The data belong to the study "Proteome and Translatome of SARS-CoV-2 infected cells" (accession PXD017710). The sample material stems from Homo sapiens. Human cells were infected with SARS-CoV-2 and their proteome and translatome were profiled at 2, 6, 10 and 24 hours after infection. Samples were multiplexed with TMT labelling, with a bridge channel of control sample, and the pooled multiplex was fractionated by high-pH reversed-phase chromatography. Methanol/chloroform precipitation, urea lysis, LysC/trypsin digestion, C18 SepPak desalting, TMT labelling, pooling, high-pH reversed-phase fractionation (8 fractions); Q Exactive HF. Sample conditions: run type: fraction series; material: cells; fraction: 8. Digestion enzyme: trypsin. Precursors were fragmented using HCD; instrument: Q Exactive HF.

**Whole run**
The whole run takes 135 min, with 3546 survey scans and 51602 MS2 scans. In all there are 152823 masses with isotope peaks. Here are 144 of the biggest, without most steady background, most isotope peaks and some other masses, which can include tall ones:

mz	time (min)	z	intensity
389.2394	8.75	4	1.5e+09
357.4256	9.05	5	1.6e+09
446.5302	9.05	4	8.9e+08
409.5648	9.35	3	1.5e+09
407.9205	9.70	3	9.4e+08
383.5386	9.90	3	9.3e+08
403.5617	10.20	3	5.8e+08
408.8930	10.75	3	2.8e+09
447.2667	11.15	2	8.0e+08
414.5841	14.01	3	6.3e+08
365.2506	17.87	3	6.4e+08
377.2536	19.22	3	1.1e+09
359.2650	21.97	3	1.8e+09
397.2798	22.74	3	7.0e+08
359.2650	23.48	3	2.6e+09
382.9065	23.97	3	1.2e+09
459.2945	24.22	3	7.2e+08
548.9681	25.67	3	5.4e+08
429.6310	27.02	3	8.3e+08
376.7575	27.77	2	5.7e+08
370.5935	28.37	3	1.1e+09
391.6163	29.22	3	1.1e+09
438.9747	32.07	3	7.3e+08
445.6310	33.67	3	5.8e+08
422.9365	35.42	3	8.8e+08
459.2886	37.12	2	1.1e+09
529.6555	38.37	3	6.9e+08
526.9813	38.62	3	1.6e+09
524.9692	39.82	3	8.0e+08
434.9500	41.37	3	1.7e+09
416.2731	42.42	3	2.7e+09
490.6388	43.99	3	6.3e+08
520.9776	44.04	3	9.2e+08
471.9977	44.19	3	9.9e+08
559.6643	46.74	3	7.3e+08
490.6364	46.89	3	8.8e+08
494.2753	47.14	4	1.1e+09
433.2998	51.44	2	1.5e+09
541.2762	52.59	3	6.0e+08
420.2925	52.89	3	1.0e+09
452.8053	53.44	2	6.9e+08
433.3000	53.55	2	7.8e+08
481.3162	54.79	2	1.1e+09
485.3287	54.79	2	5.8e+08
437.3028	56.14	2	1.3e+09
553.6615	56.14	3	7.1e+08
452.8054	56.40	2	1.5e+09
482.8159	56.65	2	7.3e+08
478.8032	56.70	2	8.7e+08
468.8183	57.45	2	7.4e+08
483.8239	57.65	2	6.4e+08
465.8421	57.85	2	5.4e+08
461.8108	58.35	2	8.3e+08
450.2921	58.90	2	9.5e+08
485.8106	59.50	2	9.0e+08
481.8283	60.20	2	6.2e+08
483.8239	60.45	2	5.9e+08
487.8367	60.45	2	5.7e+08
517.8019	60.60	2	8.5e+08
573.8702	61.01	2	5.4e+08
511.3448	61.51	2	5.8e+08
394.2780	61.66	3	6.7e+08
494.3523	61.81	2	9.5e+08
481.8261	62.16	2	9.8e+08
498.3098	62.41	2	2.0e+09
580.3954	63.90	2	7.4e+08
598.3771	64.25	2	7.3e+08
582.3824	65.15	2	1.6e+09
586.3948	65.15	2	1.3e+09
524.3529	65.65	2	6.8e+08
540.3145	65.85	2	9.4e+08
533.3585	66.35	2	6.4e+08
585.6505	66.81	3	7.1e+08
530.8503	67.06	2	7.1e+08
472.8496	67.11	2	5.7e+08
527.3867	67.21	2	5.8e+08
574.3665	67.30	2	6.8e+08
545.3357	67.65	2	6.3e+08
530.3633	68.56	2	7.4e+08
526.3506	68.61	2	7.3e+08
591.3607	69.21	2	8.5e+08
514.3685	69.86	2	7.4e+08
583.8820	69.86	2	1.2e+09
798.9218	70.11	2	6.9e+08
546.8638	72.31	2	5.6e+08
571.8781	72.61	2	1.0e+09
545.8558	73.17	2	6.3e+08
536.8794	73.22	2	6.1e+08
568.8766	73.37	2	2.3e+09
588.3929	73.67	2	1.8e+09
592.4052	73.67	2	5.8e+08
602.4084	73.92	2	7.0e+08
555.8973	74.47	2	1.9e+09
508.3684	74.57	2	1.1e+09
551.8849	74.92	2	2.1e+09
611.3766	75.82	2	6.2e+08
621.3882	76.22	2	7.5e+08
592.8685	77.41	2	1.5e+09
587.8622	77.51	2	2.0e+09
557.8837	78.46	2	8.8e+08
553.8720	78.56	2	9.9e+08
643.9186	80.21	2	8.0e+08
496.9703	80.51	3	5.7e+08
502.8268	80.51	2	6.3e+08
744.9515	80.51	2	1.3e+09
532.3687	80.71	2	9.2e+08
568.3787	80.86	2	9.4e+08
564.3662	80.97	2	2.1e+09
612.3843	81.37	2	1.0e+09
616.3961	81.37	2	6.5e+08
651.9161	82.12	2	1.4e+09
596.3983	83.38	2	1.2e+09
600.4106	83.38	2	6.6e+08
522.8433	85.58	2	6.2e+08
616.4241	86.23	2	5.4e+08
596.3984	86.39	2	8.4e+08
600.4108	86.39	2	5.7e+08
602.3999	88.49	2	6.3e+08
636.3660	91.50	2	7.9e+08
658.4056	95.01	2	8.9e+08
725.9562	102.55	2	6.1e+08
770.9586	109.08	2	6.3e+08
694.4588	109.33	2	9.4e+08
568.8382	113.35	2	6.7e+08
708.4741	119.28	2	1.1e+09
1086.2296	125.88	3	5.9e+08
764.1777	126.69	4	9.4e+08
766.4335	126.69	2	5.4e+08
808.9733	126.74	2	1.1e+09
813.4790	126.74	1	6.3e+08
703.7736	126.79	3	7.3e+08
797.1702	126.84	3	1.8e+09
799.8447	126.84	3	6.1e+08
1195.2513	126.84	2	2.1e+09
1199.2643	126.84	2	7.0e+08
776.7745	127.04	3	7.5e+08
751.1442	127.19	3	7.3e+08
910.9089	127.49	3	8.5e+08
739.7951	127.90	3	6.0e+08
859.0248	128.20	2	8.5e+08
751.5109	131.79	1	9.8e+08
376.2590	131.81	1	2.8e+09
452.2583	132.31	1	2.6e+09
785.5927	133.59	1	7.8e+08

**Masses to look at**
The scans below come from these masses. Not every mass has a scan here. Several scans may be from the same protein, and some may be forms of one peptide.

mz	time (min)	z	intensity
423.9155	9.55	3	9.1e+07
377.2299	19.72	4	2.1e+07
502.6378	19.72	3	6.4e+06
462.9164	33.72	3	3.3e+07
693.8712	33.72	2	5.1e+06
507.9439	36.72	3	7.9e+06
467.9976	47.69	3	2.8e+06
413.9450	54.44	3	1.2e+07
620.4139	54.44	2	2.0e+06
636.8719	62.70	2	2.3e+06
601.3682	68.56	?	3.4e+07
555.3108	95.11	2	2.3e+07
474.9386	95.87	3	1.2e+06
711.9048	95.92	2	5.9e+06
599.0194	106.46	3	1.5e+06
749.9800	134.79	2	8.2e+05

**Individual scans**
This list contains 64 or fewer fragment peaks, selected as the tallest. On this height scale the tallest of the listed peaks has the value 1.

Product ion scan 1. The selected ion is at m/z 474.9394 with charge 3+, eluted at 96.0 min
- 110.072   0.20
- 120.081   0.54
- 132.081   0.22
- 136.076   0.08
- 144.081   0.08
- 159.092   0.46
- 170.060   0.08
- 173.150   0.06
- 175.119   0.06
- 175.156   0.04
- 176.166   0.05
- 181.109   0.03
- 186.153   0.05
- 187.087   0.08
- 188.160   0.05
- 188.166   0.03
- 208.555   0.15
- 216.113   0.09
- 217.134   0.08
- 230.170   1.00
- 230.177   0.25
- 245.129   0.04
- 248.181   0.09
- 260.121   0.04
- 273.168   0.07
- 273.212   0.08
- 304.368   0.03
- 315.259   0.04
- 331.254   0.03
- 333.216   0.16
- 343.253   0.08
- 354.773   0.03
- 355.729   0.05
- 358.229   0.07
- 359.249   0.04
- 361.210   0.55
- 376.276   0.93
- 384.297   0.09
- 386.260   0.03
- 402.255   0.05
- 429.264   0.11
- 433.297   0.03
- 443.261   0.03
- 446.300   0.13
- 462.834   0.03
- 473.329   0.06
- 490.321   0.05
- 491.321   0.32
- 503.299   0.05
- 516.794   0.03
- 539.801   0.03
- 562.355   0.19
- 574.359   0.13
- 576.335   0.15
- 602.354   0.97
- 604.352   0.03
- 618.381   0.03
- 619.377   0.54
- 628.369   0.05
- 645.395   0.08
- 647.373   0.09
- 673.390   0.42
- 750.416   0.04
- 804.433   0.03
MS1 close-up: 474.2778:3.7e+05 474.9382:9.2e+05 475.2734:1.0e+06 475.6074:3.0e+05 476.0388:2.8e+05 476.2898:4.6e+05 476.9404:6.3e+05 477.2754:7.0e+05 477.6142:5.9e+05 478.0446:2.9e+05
Peptide candidates:
#1 [TMT6plex]-MLQAMGWK[TMT6plex] (99%)
Annotation: 159.09 imm(W) | 230.17 cleaved tag | 273.17 y2-17^2 | 333.22 a1 | 359.25 y1-17 | 361.21 b1 | 376.28 y1 | 446.30 a2 | 562.36 y2 | 574.36 a3 | 602.35 b3 | 619.38 y3 | 645.40 a4 | 673.39 b4 | 750.42 y4 | 804.43 b5

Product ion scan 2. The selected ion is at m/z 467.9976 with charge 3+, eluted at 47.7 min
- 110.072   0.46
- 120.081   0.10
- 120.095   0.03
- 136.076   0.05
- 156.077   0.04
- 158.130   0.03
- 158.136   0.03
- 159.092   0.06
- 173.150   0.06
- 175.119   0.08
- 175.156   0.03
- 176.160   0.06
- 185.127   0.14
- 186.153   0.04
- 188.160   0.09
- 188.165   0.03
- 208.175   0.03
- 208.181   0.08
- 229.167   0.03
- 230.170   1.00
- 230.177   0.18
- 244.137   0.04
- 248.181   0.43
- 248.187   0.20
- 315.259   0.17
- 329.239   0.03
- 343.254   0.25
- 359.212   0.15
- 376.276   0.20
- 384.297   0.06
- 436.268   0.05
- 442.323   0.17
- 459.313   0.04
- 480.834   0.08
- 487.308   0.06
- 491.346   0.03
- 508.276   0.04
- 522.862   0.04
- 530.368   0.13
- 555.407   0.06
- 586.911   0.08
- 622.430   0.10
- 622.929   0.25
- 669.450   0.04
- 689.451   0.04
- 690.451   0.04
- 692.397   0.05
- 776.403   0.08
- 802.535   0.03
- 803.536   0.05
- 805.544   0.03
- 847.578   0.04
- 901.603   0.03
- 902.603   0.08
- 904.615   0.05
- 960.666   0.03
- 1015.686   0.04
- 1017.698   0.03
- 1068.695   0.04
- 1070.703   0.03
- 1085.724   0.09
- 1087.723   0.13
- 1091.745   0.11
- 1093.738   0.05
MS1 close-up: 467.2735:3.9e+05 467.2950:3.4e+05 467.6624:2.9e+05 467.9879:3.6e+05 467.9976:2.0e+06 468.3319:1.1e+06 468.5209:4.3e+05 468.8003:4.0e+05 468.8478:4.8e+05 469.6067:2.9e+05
Peptide candidates: no confident match

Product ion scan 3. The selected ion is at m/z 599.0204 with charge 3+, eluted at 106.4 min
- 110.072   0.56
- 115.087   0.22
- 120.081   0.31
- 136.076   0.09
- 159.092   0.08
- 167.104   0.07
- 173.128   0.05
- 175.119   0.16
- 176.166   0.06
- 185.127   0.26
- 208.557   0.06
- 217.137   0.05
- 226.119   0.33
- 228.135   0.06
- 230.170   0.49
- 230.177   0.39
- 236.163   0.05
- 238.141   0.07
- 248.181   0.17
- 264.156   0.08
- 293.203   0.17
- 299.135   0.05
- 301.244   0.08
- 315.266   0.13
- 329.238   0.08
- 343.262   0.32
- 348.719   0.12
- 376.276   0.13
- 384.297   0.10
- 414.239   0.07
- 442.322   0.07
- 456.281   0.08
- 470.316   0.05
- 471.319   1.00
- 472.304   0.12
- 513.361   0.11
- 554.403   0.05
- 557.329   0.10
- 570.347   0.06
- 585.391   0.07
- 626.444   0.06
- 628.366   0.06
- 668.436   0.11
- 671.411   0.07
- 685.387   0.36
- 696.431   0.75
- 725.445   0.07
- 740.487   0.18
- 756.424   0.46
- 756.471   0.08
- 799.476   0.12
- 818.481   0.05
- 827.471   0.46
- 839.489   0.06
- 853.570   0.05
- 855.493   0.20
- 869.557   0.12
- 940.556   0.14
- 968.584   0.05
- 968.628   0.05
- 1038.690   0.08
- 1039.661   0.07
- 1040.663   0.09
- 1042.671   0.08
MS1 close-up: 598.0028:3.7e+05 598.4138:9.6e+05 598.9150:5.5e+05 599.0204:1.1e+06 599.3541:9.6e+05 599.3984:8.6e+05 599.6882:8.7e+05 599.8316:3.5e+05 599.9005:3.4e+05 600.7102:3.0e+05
Peptide candidates: unidentified
Several fragments fit a peptide of similar m/z: [TMT6plex]-VLAINILGR [z=2] - 175.12 y1 | 442.32 b2 | 513.36 b3 | 626.44 b4 | 740.49 b5 | 756.47 y7 | 853.57 b6 | 869.56 y8

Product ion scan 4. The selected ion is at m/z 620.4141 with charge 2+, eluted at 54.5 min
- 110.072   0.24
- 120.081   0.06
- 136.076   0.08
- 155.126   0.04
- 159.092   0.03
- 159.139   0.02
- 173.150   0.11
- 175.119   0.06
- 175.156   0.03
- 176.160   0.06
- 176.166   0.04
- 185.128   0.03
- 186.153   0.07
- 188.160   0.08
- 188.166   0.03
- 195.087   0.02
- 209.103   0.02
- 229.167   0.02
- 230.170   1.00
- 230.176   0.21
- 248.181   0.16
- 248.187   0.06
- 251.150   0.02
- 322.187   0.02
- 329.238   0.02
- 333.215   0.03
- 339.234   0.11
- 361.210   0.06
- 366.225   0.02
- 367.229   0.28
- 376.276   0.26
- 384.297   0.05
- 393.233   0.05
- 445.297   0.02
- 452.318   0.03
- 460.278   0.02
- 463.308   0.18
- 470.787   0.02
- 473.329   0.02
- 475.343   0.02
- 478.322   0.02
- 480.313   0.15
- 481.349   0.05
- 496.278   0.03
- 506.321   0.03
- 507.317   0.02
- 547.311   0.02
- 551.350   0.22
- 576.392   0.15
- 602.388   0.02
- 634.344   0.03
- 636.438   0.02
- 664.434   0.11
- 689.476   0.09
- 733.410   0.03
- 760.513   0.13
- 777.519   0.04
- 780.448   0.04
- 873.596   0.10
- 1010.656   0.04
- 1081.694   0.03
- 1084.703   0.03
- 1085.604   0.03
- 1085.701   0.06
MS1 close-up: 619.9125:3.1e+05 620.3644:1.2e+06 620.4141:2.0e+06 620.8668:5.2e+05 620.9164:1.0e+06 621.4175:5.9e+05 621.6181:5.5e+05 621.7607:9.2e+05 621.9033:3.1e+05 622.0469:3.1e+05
Peptide candidates:
#1 [TMT6plex]-HLAILSK[TMT6plex] (99%)
Annotation: 110.07 imm(H) | 185.13 int(LA) | 230.17 cleaved tag | 339.23 a1 | 367.23 b1 | 376.28 y1 | 445.30 y2-18 | 452.32 a2 | 463.31 y2 | 480.31 b2 | 551.35 b3 | 576.39 y3 | 636.44 a4 | 664.43 b4 | 689.48 y4 | 760.51 y5 | 777.52 b5 | 873.60 y6

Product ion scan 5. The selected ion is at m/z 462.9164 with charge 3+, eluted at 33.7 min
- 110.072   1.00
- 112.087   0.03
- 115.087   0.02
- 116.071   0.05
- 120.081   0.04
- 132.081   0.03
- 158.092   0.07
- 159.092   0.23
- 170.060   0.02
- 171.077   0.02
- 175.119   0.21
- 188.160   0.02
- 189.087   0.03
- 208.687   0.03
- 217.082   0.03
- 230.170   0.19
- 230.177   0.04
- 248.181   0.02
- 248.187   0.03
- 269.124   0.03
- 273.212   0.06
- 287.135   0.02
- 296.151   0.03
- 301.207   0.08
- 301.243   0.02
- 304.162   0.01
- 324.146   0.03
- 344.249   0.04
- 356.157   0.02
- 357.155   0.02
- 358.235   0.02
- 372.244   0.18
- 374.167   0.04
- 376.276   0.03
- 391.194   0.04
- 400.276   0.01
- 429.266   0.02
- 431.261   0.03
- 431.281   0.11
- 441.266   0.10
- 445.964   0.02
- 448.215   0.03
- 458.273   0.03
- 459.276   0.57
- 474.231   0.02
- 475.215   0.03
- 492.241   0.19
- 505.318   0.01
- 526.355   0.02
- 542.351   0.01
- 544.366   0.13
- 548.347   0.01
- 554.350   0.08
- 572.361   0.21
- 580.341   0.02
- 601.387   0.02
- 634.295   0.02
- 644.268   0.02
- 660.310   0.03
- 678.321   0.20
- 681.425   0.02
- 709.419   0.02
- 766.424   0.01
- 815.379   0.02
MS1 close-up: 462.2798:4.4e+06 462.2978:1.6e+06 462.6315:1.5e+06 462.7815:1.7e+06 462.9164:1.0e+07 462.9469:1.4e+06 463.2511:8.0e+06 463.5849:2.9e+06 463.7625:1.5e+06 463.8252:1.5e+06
Peptide candidates:
#1 [TMT6plex]-AASLHWTSER (99%)
Annotation: 110.07 imm(H) | 112.09 imm(R-17) | 158.09 y1-17 | 159.09 imm(W) | 171.08 int(TS-18) | 175.12 y1 | 189.09 int(TS) | 217.08 int(SE) | 230.17 cleaved tag | 273.21 a1 | 287.14 y2-17 | 296.15 int(HW-28) | 301.21 b1 | 304.16 y2 | 324.15 int(HW) | 344.25 a2 | 372.24 b2 | 374.17 y3-17 | 391.19 y3 | 431.28 a3 | 441.27 b3-18 | 459.28 b3 | 474.23 y4-18 | 475.22 y4-17 | 492.24 y4 | 544.37 a4 | 554.35 b4-18 | 572.36 b4 | 660.31 y5-18 | 678.32 y5 | 681.43 a5 | 709.42 b5 | 815.38 y6

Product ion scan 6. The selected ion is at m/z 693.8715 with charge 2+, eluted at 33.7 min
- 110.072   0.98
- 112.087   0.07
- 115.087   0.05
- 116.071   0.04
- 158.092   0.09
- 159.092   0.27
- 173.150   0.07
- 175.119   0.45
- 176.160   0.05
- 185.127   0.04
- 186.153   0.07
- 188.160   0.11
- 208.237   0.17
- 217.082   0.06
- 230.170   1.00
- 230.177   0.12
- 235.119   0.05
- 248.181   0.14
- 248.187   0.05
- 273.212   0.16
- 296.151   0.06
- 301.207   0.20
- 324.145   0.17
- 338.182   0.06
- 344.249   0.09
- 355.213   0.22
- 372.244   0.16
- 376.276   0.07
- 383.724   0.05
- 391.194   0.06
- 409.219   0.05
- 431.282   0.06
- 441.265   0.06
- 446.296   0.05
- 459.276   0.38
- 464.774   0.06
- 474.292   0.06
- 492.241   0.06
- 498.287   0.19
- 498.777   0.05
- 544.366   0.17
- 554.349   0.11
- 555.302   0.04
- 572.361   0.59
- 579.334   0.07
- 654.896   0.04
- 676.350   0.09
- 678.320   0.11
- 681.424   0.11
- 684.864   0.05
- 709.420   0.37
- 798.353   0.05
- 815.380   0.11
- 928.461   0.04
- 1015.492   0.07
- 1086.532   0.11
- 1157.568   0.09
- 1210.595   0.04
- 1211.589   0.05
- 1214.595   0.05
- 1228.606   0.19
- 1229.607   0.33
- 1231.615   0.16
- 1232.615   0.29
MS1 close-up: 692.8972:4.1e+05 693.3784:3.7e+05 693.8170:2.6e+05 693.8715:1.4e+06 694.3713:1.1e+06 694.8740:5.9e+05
Same neutral mass as scan 5, at another charge and at about the same time. Shared peaks include scan 5's b3, b4, b5, y1, y3, y4, y5 and y6.
Peptide candidates:
#1 [TMT6plex]-AASLHWTSER (99%)
Annotation: 110.07 imm(H) | 112.09 imm(R-17) | 158.09 y1-17 | 159.09 imm(W) | 175.12 y1 | 217.08 int(SE) | 230.17 cleaved tag | 273.21 a1 | 296.15 int(HW-28) | 301.21 b1 | 324.15 int(HW) | 338.18 int(SLH) | 344.25 a2 | 355.21 b5^2 | 372.24 b2 | 391.19 y3 | 409.22 int(ASLH) | 431.28 a3 | 441.27 b3-18 | 459.28 b3 | 492.24 y4 | 498.78 b7^2 | 544.37 a4 | 554.35 b4-18 | 572.36 b4 | 678.32 y5 | 681.42 a5 | 684.86 p-18^2 | 709.42 b5 | 798.35 y6-17 | 815.38 y6 | 928.46 y7 | 1015.49 y8 | 1086.53 y9

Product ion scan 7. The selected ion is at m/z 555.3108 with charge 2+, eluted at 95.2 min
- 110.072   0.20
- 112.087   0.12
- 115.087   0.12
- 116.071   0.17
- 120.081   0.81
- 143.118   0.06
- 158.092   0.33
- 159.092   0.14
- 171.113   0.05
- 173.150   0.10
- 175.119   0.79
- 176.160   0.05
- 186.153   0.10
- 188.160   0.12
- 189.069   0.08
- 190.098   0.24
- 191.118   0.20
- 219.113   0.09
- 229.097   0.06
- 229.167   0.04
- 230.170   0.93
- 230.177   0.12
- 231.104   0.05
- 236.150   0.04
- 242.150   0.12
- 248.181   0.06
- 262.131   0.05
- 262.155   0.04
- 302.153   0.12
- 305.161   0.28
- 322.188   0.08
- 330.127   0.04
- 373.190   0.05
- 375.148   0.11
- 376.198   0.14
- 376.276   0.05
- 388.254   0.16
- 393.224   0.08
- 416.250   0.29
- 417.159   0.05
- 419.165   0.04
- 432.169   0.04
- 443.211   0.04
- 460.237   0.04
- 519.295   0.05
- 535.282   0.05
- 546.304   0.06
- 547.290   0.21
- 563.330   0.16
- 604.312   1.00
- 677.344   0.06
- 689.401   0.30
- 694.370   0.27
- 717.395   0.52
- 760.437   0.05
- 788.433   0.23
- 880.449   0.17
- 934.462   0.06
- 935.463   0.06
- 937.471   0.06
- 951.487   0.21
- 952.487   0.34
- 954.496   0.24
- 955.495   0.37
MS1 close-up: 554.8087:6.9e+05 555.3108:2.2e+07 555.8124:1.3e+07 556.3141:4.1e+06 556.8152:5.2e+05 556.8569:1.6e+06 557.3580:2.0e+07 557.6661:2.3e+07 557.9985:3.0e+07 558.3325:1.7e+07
Peptide candidates:
#1 [TMT6plex]-WMGIAFR (99%)
Annotation: 112.09 imm(R-17) | 120.08 imm(F) | 143.12 int(GI-28) | 158.09 y1-17 | 159.09 imm(W) | 171.11 int(GI) | 175.12 y1 | 189.07 int(MG) | 191.12 int(AF-28) | 219.11 int(AF) | 230.17 cleaved tag | 242.15 int(GIA) | 302.15 int(MGI) | 305.16 y2-17 | 322.19 y2 | 373.19 int(MGIA) | 376.20 y3-17 | 388.25 a1 | 393.22 y3 | 416.25 b1 | 519.30 a2 | 546.30 p-18^2 | 547.29 b2 | 563.33 y5 | 604.31 b3 | 677.34 y6-17 | 689.40 a4 | 694.37 y6 | 717.40 b4 | 760.44 a5 | 788.43 b5

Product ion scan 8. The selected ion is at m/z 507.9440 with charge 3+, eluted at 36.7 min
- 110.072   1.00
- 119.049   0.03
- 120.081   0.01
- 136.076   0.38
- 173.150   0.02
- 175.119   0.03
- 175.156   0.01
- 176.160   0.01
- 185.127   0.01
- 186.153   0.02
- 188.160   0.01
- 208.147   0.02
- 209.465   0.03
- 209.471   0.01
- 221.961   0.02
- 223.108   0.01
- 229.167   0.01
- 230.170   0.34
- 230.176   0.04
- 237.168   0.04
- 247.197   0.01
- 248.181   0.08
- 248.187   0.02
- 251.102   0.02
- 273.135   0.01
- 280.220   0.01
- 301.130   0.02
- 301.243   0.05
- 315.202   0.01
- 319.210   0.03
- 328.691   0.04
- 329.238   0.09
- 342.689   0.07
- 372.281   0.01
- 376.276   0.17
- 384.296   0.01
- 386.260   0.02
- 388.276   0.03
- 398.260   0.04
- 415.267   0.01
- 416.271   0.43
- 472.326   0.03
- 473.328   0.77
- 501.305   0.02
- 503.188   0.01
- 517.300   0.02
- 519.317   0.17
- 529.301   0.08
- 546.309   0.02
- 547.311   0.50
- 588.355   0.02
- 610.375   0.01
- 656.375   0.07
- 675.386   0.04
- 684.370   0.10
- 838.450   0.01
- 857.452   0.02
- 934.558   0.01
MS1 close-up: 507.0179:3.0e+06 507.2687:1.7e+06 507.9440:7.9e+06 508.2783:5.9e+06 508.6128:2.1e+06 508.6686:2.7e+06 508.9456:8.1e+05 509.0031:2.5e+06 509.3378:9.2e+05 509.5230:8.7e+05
Peptide candidates:
#1 [TMT6plex]-VSMHYSDPK[TMT6plex] (99%)
Annotation: 110.07 imm(H) | 136.08 imm(Y) | 223.11 int(YS-28) | 230.17 cleaved tag | 237.17 y2^2 | 251.10 int(YS) | 273.14 int(HY-28) | 301.13 int(HY) | 301.24 a1 | 329.24 b1 | 342.69 b4^2 | 376.28 y1 | 388.28 a2 | 398.26 b2-18 | 416.27 b2 | 473.33 y2 | 503.19 int(HYSD) | 519.32 a3 | 529.30 b3-18 | 547.31 b3 | 588.36 y3 | 656.38 a4 | 675.39 y4 | 684.37 b4 | 838.45 y5

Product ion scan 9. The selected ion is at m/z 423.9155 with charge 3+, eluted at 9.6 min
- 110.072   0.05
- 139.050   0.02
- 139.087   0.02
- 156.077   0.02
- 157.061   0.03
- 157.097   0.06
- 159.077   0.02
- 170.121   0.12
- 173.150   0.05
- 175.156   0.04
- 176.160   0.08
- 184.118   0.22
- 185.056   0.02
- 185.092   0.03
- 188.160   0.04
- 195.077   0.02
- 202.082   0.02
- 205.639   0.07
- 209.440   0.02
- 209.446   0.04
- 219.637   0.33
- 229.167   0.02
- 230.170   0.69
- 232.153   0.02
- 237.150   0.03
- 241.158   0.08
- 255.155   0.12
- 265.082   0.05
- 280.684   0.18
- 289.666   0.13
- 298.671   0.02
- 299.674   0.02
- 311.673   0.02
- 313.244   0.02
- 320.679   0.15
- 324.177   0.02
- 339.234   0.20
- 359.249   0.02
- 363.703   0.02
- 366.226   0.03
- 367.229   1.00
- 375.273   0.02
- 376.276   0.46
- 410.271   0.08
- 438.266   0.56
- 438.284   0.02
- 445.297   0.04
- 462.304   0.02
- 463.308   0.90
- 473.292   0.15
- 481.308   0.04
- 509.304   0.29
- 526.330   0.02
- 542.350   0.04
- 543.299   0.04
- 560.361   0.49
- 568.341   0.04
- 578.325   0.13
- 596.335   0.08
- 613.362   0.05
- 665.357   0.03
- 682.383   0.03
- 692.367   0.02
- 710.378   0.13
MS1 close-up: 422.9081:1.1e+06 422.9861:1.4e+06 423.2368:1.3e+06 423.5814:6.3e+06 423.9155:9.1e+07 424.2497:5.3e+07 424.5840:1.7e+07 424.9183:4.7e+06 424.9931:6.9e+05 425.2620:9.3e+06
Peptide candidates:
#1 [TMT6plex]-HAASNPSK[TMT6plex] (99%)
Annotation: 110.07 imm(H) | 157.10 int(PS-28) | 159.08 int(AS) | 184.12 b1^2 | 185.09 int(PS) | 202.08 int(SN) | 219.64 b2^2 | 230.17 cleaved tag | 255.16 b3^2 | 280.68 y3^2 | 289.67 b4-18^2 | 298.67 b4^2 | 339.23 a1 | 359.25 y1-17 | 367.23 b1 | 376.28 y1 | 410.27 a2 | 438.27 b2 | 445.30 y2-18 | 463.31 y2 | 481.31 a3 | 509.30 b3 | 542.35 y3-18 | 560.36 y3 | 568.34 a4 | 578.33 b4-18 | 596.34 b4 | 682.38 a5 | 692.37 b5-18 | 710.38 b5

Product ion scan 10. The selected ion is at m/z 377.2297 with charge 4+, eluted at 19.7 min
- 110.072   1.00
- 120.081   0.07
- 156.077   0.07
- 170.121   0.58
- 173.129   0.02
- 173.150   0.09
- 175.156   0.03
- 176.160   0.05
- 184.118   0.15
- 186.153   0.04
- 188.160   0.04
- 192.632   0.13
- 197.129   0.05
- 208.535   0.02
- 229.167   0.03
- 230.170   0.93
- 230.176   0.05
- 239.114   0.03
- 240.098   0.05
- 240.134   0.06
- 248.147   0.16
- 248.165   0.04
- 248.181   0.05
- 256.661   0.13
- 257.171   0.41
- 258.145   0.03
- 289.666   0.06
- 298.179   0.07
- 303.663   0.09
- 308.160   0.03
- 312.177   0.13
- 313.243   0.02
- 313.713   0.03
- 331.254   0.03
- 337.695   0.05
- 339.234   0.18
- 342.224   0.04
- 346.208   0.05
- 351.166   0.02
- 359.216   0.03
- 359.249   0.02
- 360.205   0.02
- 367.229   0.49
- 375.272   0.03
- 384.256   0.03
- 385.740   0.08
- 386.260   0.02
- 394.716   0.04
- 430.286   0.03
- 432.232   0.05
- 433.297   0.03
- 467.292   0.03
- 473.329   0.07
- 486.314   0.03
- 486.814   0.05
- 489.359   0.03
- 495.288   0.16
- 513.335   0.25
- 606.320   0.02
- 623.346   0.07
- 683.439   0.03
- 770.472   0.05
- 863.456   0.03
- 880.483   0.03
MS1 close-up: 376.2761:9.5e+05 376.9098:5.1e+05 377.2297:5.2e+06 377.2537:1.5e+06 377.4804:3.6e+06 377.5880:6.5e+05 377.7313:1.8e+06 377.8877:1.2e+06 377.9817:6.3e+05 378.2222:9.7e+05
Peptide candidates:
#1 [TMT6plex]-HQQLSGLHK[TMT6plex] (99%)
Annotation: 110.07 imm(H) | 184.12 b1^2 | 230.17 cleaved tag | 240.13 int(LSG-18) | 248.15 b2^2 | 257.17 y2^2 | 258.15 int(LSG) | 303.66 b3-17^2 | 312.18 b3^2 | 313.71 y3^2 | 339.23 a1 | 342.22 y4^2 | 359.25 y1-17 | 360.21 b4-17^2 | 367.23 b1 | 385.74 y5^2 | 432.23 b6-17^2 | 467.29 a2 | 495.29 b2 | 513.34 y2 | 606.32 b3-17 | 623.35 b3 | 683.44 y4 | 770.47 y5 | 863.46 b6-17 | 880.48 b6

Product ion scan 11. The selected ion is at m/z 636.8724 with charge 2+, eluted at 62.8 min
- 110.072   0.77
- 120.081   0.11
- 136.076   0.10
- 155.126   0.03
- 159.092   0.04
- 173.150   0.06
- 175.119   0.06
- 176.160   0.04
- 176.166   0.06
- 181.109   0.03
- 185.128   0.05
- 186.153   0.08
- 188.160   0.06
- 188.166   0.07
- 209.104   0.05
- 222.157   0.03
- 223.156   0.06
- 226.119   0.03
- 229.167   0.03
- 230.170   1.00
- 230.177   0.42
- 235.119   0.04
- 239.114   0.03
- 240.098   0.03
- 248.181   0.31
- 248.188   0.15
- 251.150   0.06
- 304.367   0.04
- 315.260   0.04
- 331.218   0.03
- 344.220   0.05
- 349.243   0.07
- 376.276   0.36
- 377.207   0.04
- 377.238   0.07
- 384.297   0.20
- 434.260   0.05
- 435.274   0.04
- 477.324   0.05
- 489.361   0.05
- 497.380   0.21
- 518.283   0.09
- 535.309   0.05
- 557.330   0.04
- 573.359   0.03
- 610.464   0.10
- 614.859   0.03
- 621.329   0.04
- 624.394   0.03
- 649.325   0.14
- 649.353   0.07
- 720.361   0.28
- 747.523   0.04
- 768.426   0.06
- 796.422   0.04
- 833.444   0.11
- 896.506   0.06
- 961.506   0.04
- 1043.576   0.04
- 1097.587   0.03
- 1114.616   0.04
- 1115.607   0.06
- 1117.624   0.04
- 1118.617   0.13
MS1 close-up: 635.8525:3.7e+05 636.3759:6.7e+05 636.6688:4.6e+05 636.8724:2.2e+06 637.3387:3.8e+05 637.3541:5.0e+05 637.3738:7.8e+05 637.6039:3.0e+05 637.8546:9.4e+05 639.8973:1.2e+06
Peptide candidates:
#1 [TMT6plex]-FGTNFTK[TMT6plex] (90%)
Annotation: 120.08 imm(F) | 230.17 cleaved tag | 349.24 a1 | 376.28 y1 | 377.24 b1 | 434.26 b2 | 477.32 y2 | 535.31 b3 | 624.39 y3 | 649.35 b4 | 768.43 a5 | 796.42 b5 | 896.51 y6

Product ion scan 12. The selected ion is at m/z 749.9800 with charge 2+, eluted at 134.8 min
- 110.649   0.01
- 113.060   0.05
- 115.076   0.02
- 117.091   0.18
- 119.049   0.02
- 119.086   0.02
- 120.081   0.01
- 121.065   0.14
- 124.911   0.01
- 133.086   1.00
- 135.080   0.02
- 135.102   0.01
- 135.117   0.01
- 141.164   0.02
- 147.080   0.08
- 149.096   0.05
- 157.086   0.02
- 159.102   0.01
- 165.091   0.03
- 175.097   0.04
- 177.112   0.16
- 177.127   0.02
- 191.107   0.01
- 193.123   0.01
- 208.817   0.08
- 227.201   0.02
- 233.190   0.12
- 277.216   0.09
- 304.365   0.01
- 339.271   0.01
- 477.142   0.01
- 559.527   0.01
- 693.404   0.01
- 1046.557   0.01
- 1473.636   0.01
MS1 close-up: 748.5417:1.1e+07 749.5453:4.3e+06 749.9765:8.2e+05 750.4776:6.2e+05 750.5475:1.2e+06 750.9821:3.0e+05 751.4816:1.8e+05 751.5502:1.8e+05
Peptide candidates: not identified

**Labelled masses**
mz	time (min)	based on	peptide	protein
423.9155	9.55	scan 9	[TMT6plex]-HAASNPSK[TMT6plex]	HNRNPUL1
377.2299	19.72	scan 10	[TMT6plex]-HQQLSGLHK[TMT6plex]	RBM10
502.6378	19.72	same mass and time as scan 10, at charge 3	[TMT6plex]-HQQLSGLHK[TMT6plex]	RBM10
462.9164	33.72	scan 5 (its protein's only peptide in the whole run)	[TMT6plex]-AASLHWTSER	SDHD (rests on one peptide)
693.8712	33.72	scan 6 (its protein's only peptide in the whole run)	[TMT6plex]-AASLHWTSER	SDHD (rests on one peptide)
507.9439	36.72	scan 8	[TMT6plex]-VSMHYSDPK[TMT6plex]	RBM10
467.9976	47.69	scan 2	unknown	-
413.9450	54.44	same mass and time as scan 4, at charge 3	[TMT6plex]-HLAILSK[TMT6plex]	TXNDC9
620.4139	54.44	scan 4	[TMT6plex]-HLAILSK[TMT6plex]	TXNDC9
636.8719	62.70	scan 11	[TMT6plex]-FGTNFTK[TMT6plex]	TXNDC9
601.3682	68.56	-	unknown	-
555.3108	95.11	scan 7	[TMT6plex]-WMGIAFR	HNRNPUL1
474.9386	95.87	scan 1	[TMT6plex]-MLQAMGWK[TMT6plex]	RBM10
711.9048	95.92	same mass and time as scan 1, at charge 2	[TMT6plex]-MLQAMGWK[TMT6plex]	RBM10
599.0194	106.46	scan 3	unknown	-
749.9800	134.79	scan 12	unknown	-

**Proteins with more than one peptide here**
- Scans 1, 8 and 10: 3 peptides of RNA-binding protein 10 (RBM10, P98175). These scans cover residues 202-210, 777-785 and 865-872 of its 930 residues.
- Scans 4 and 11: 2 peptides of Thioredoxin domain-containing protein 9 (TXNDC9, O14530). These scans cover residues 110-116 and 202-208 of its 226 residues.
- Scans 7 and 9: 2 peptides of Heterogeneous nuclear ribonucleoprotein U-like protein 1 (HNRNPUL1, Q9BUJ2). These scans cover residues 351-357 and 441-448 of its 856 residues.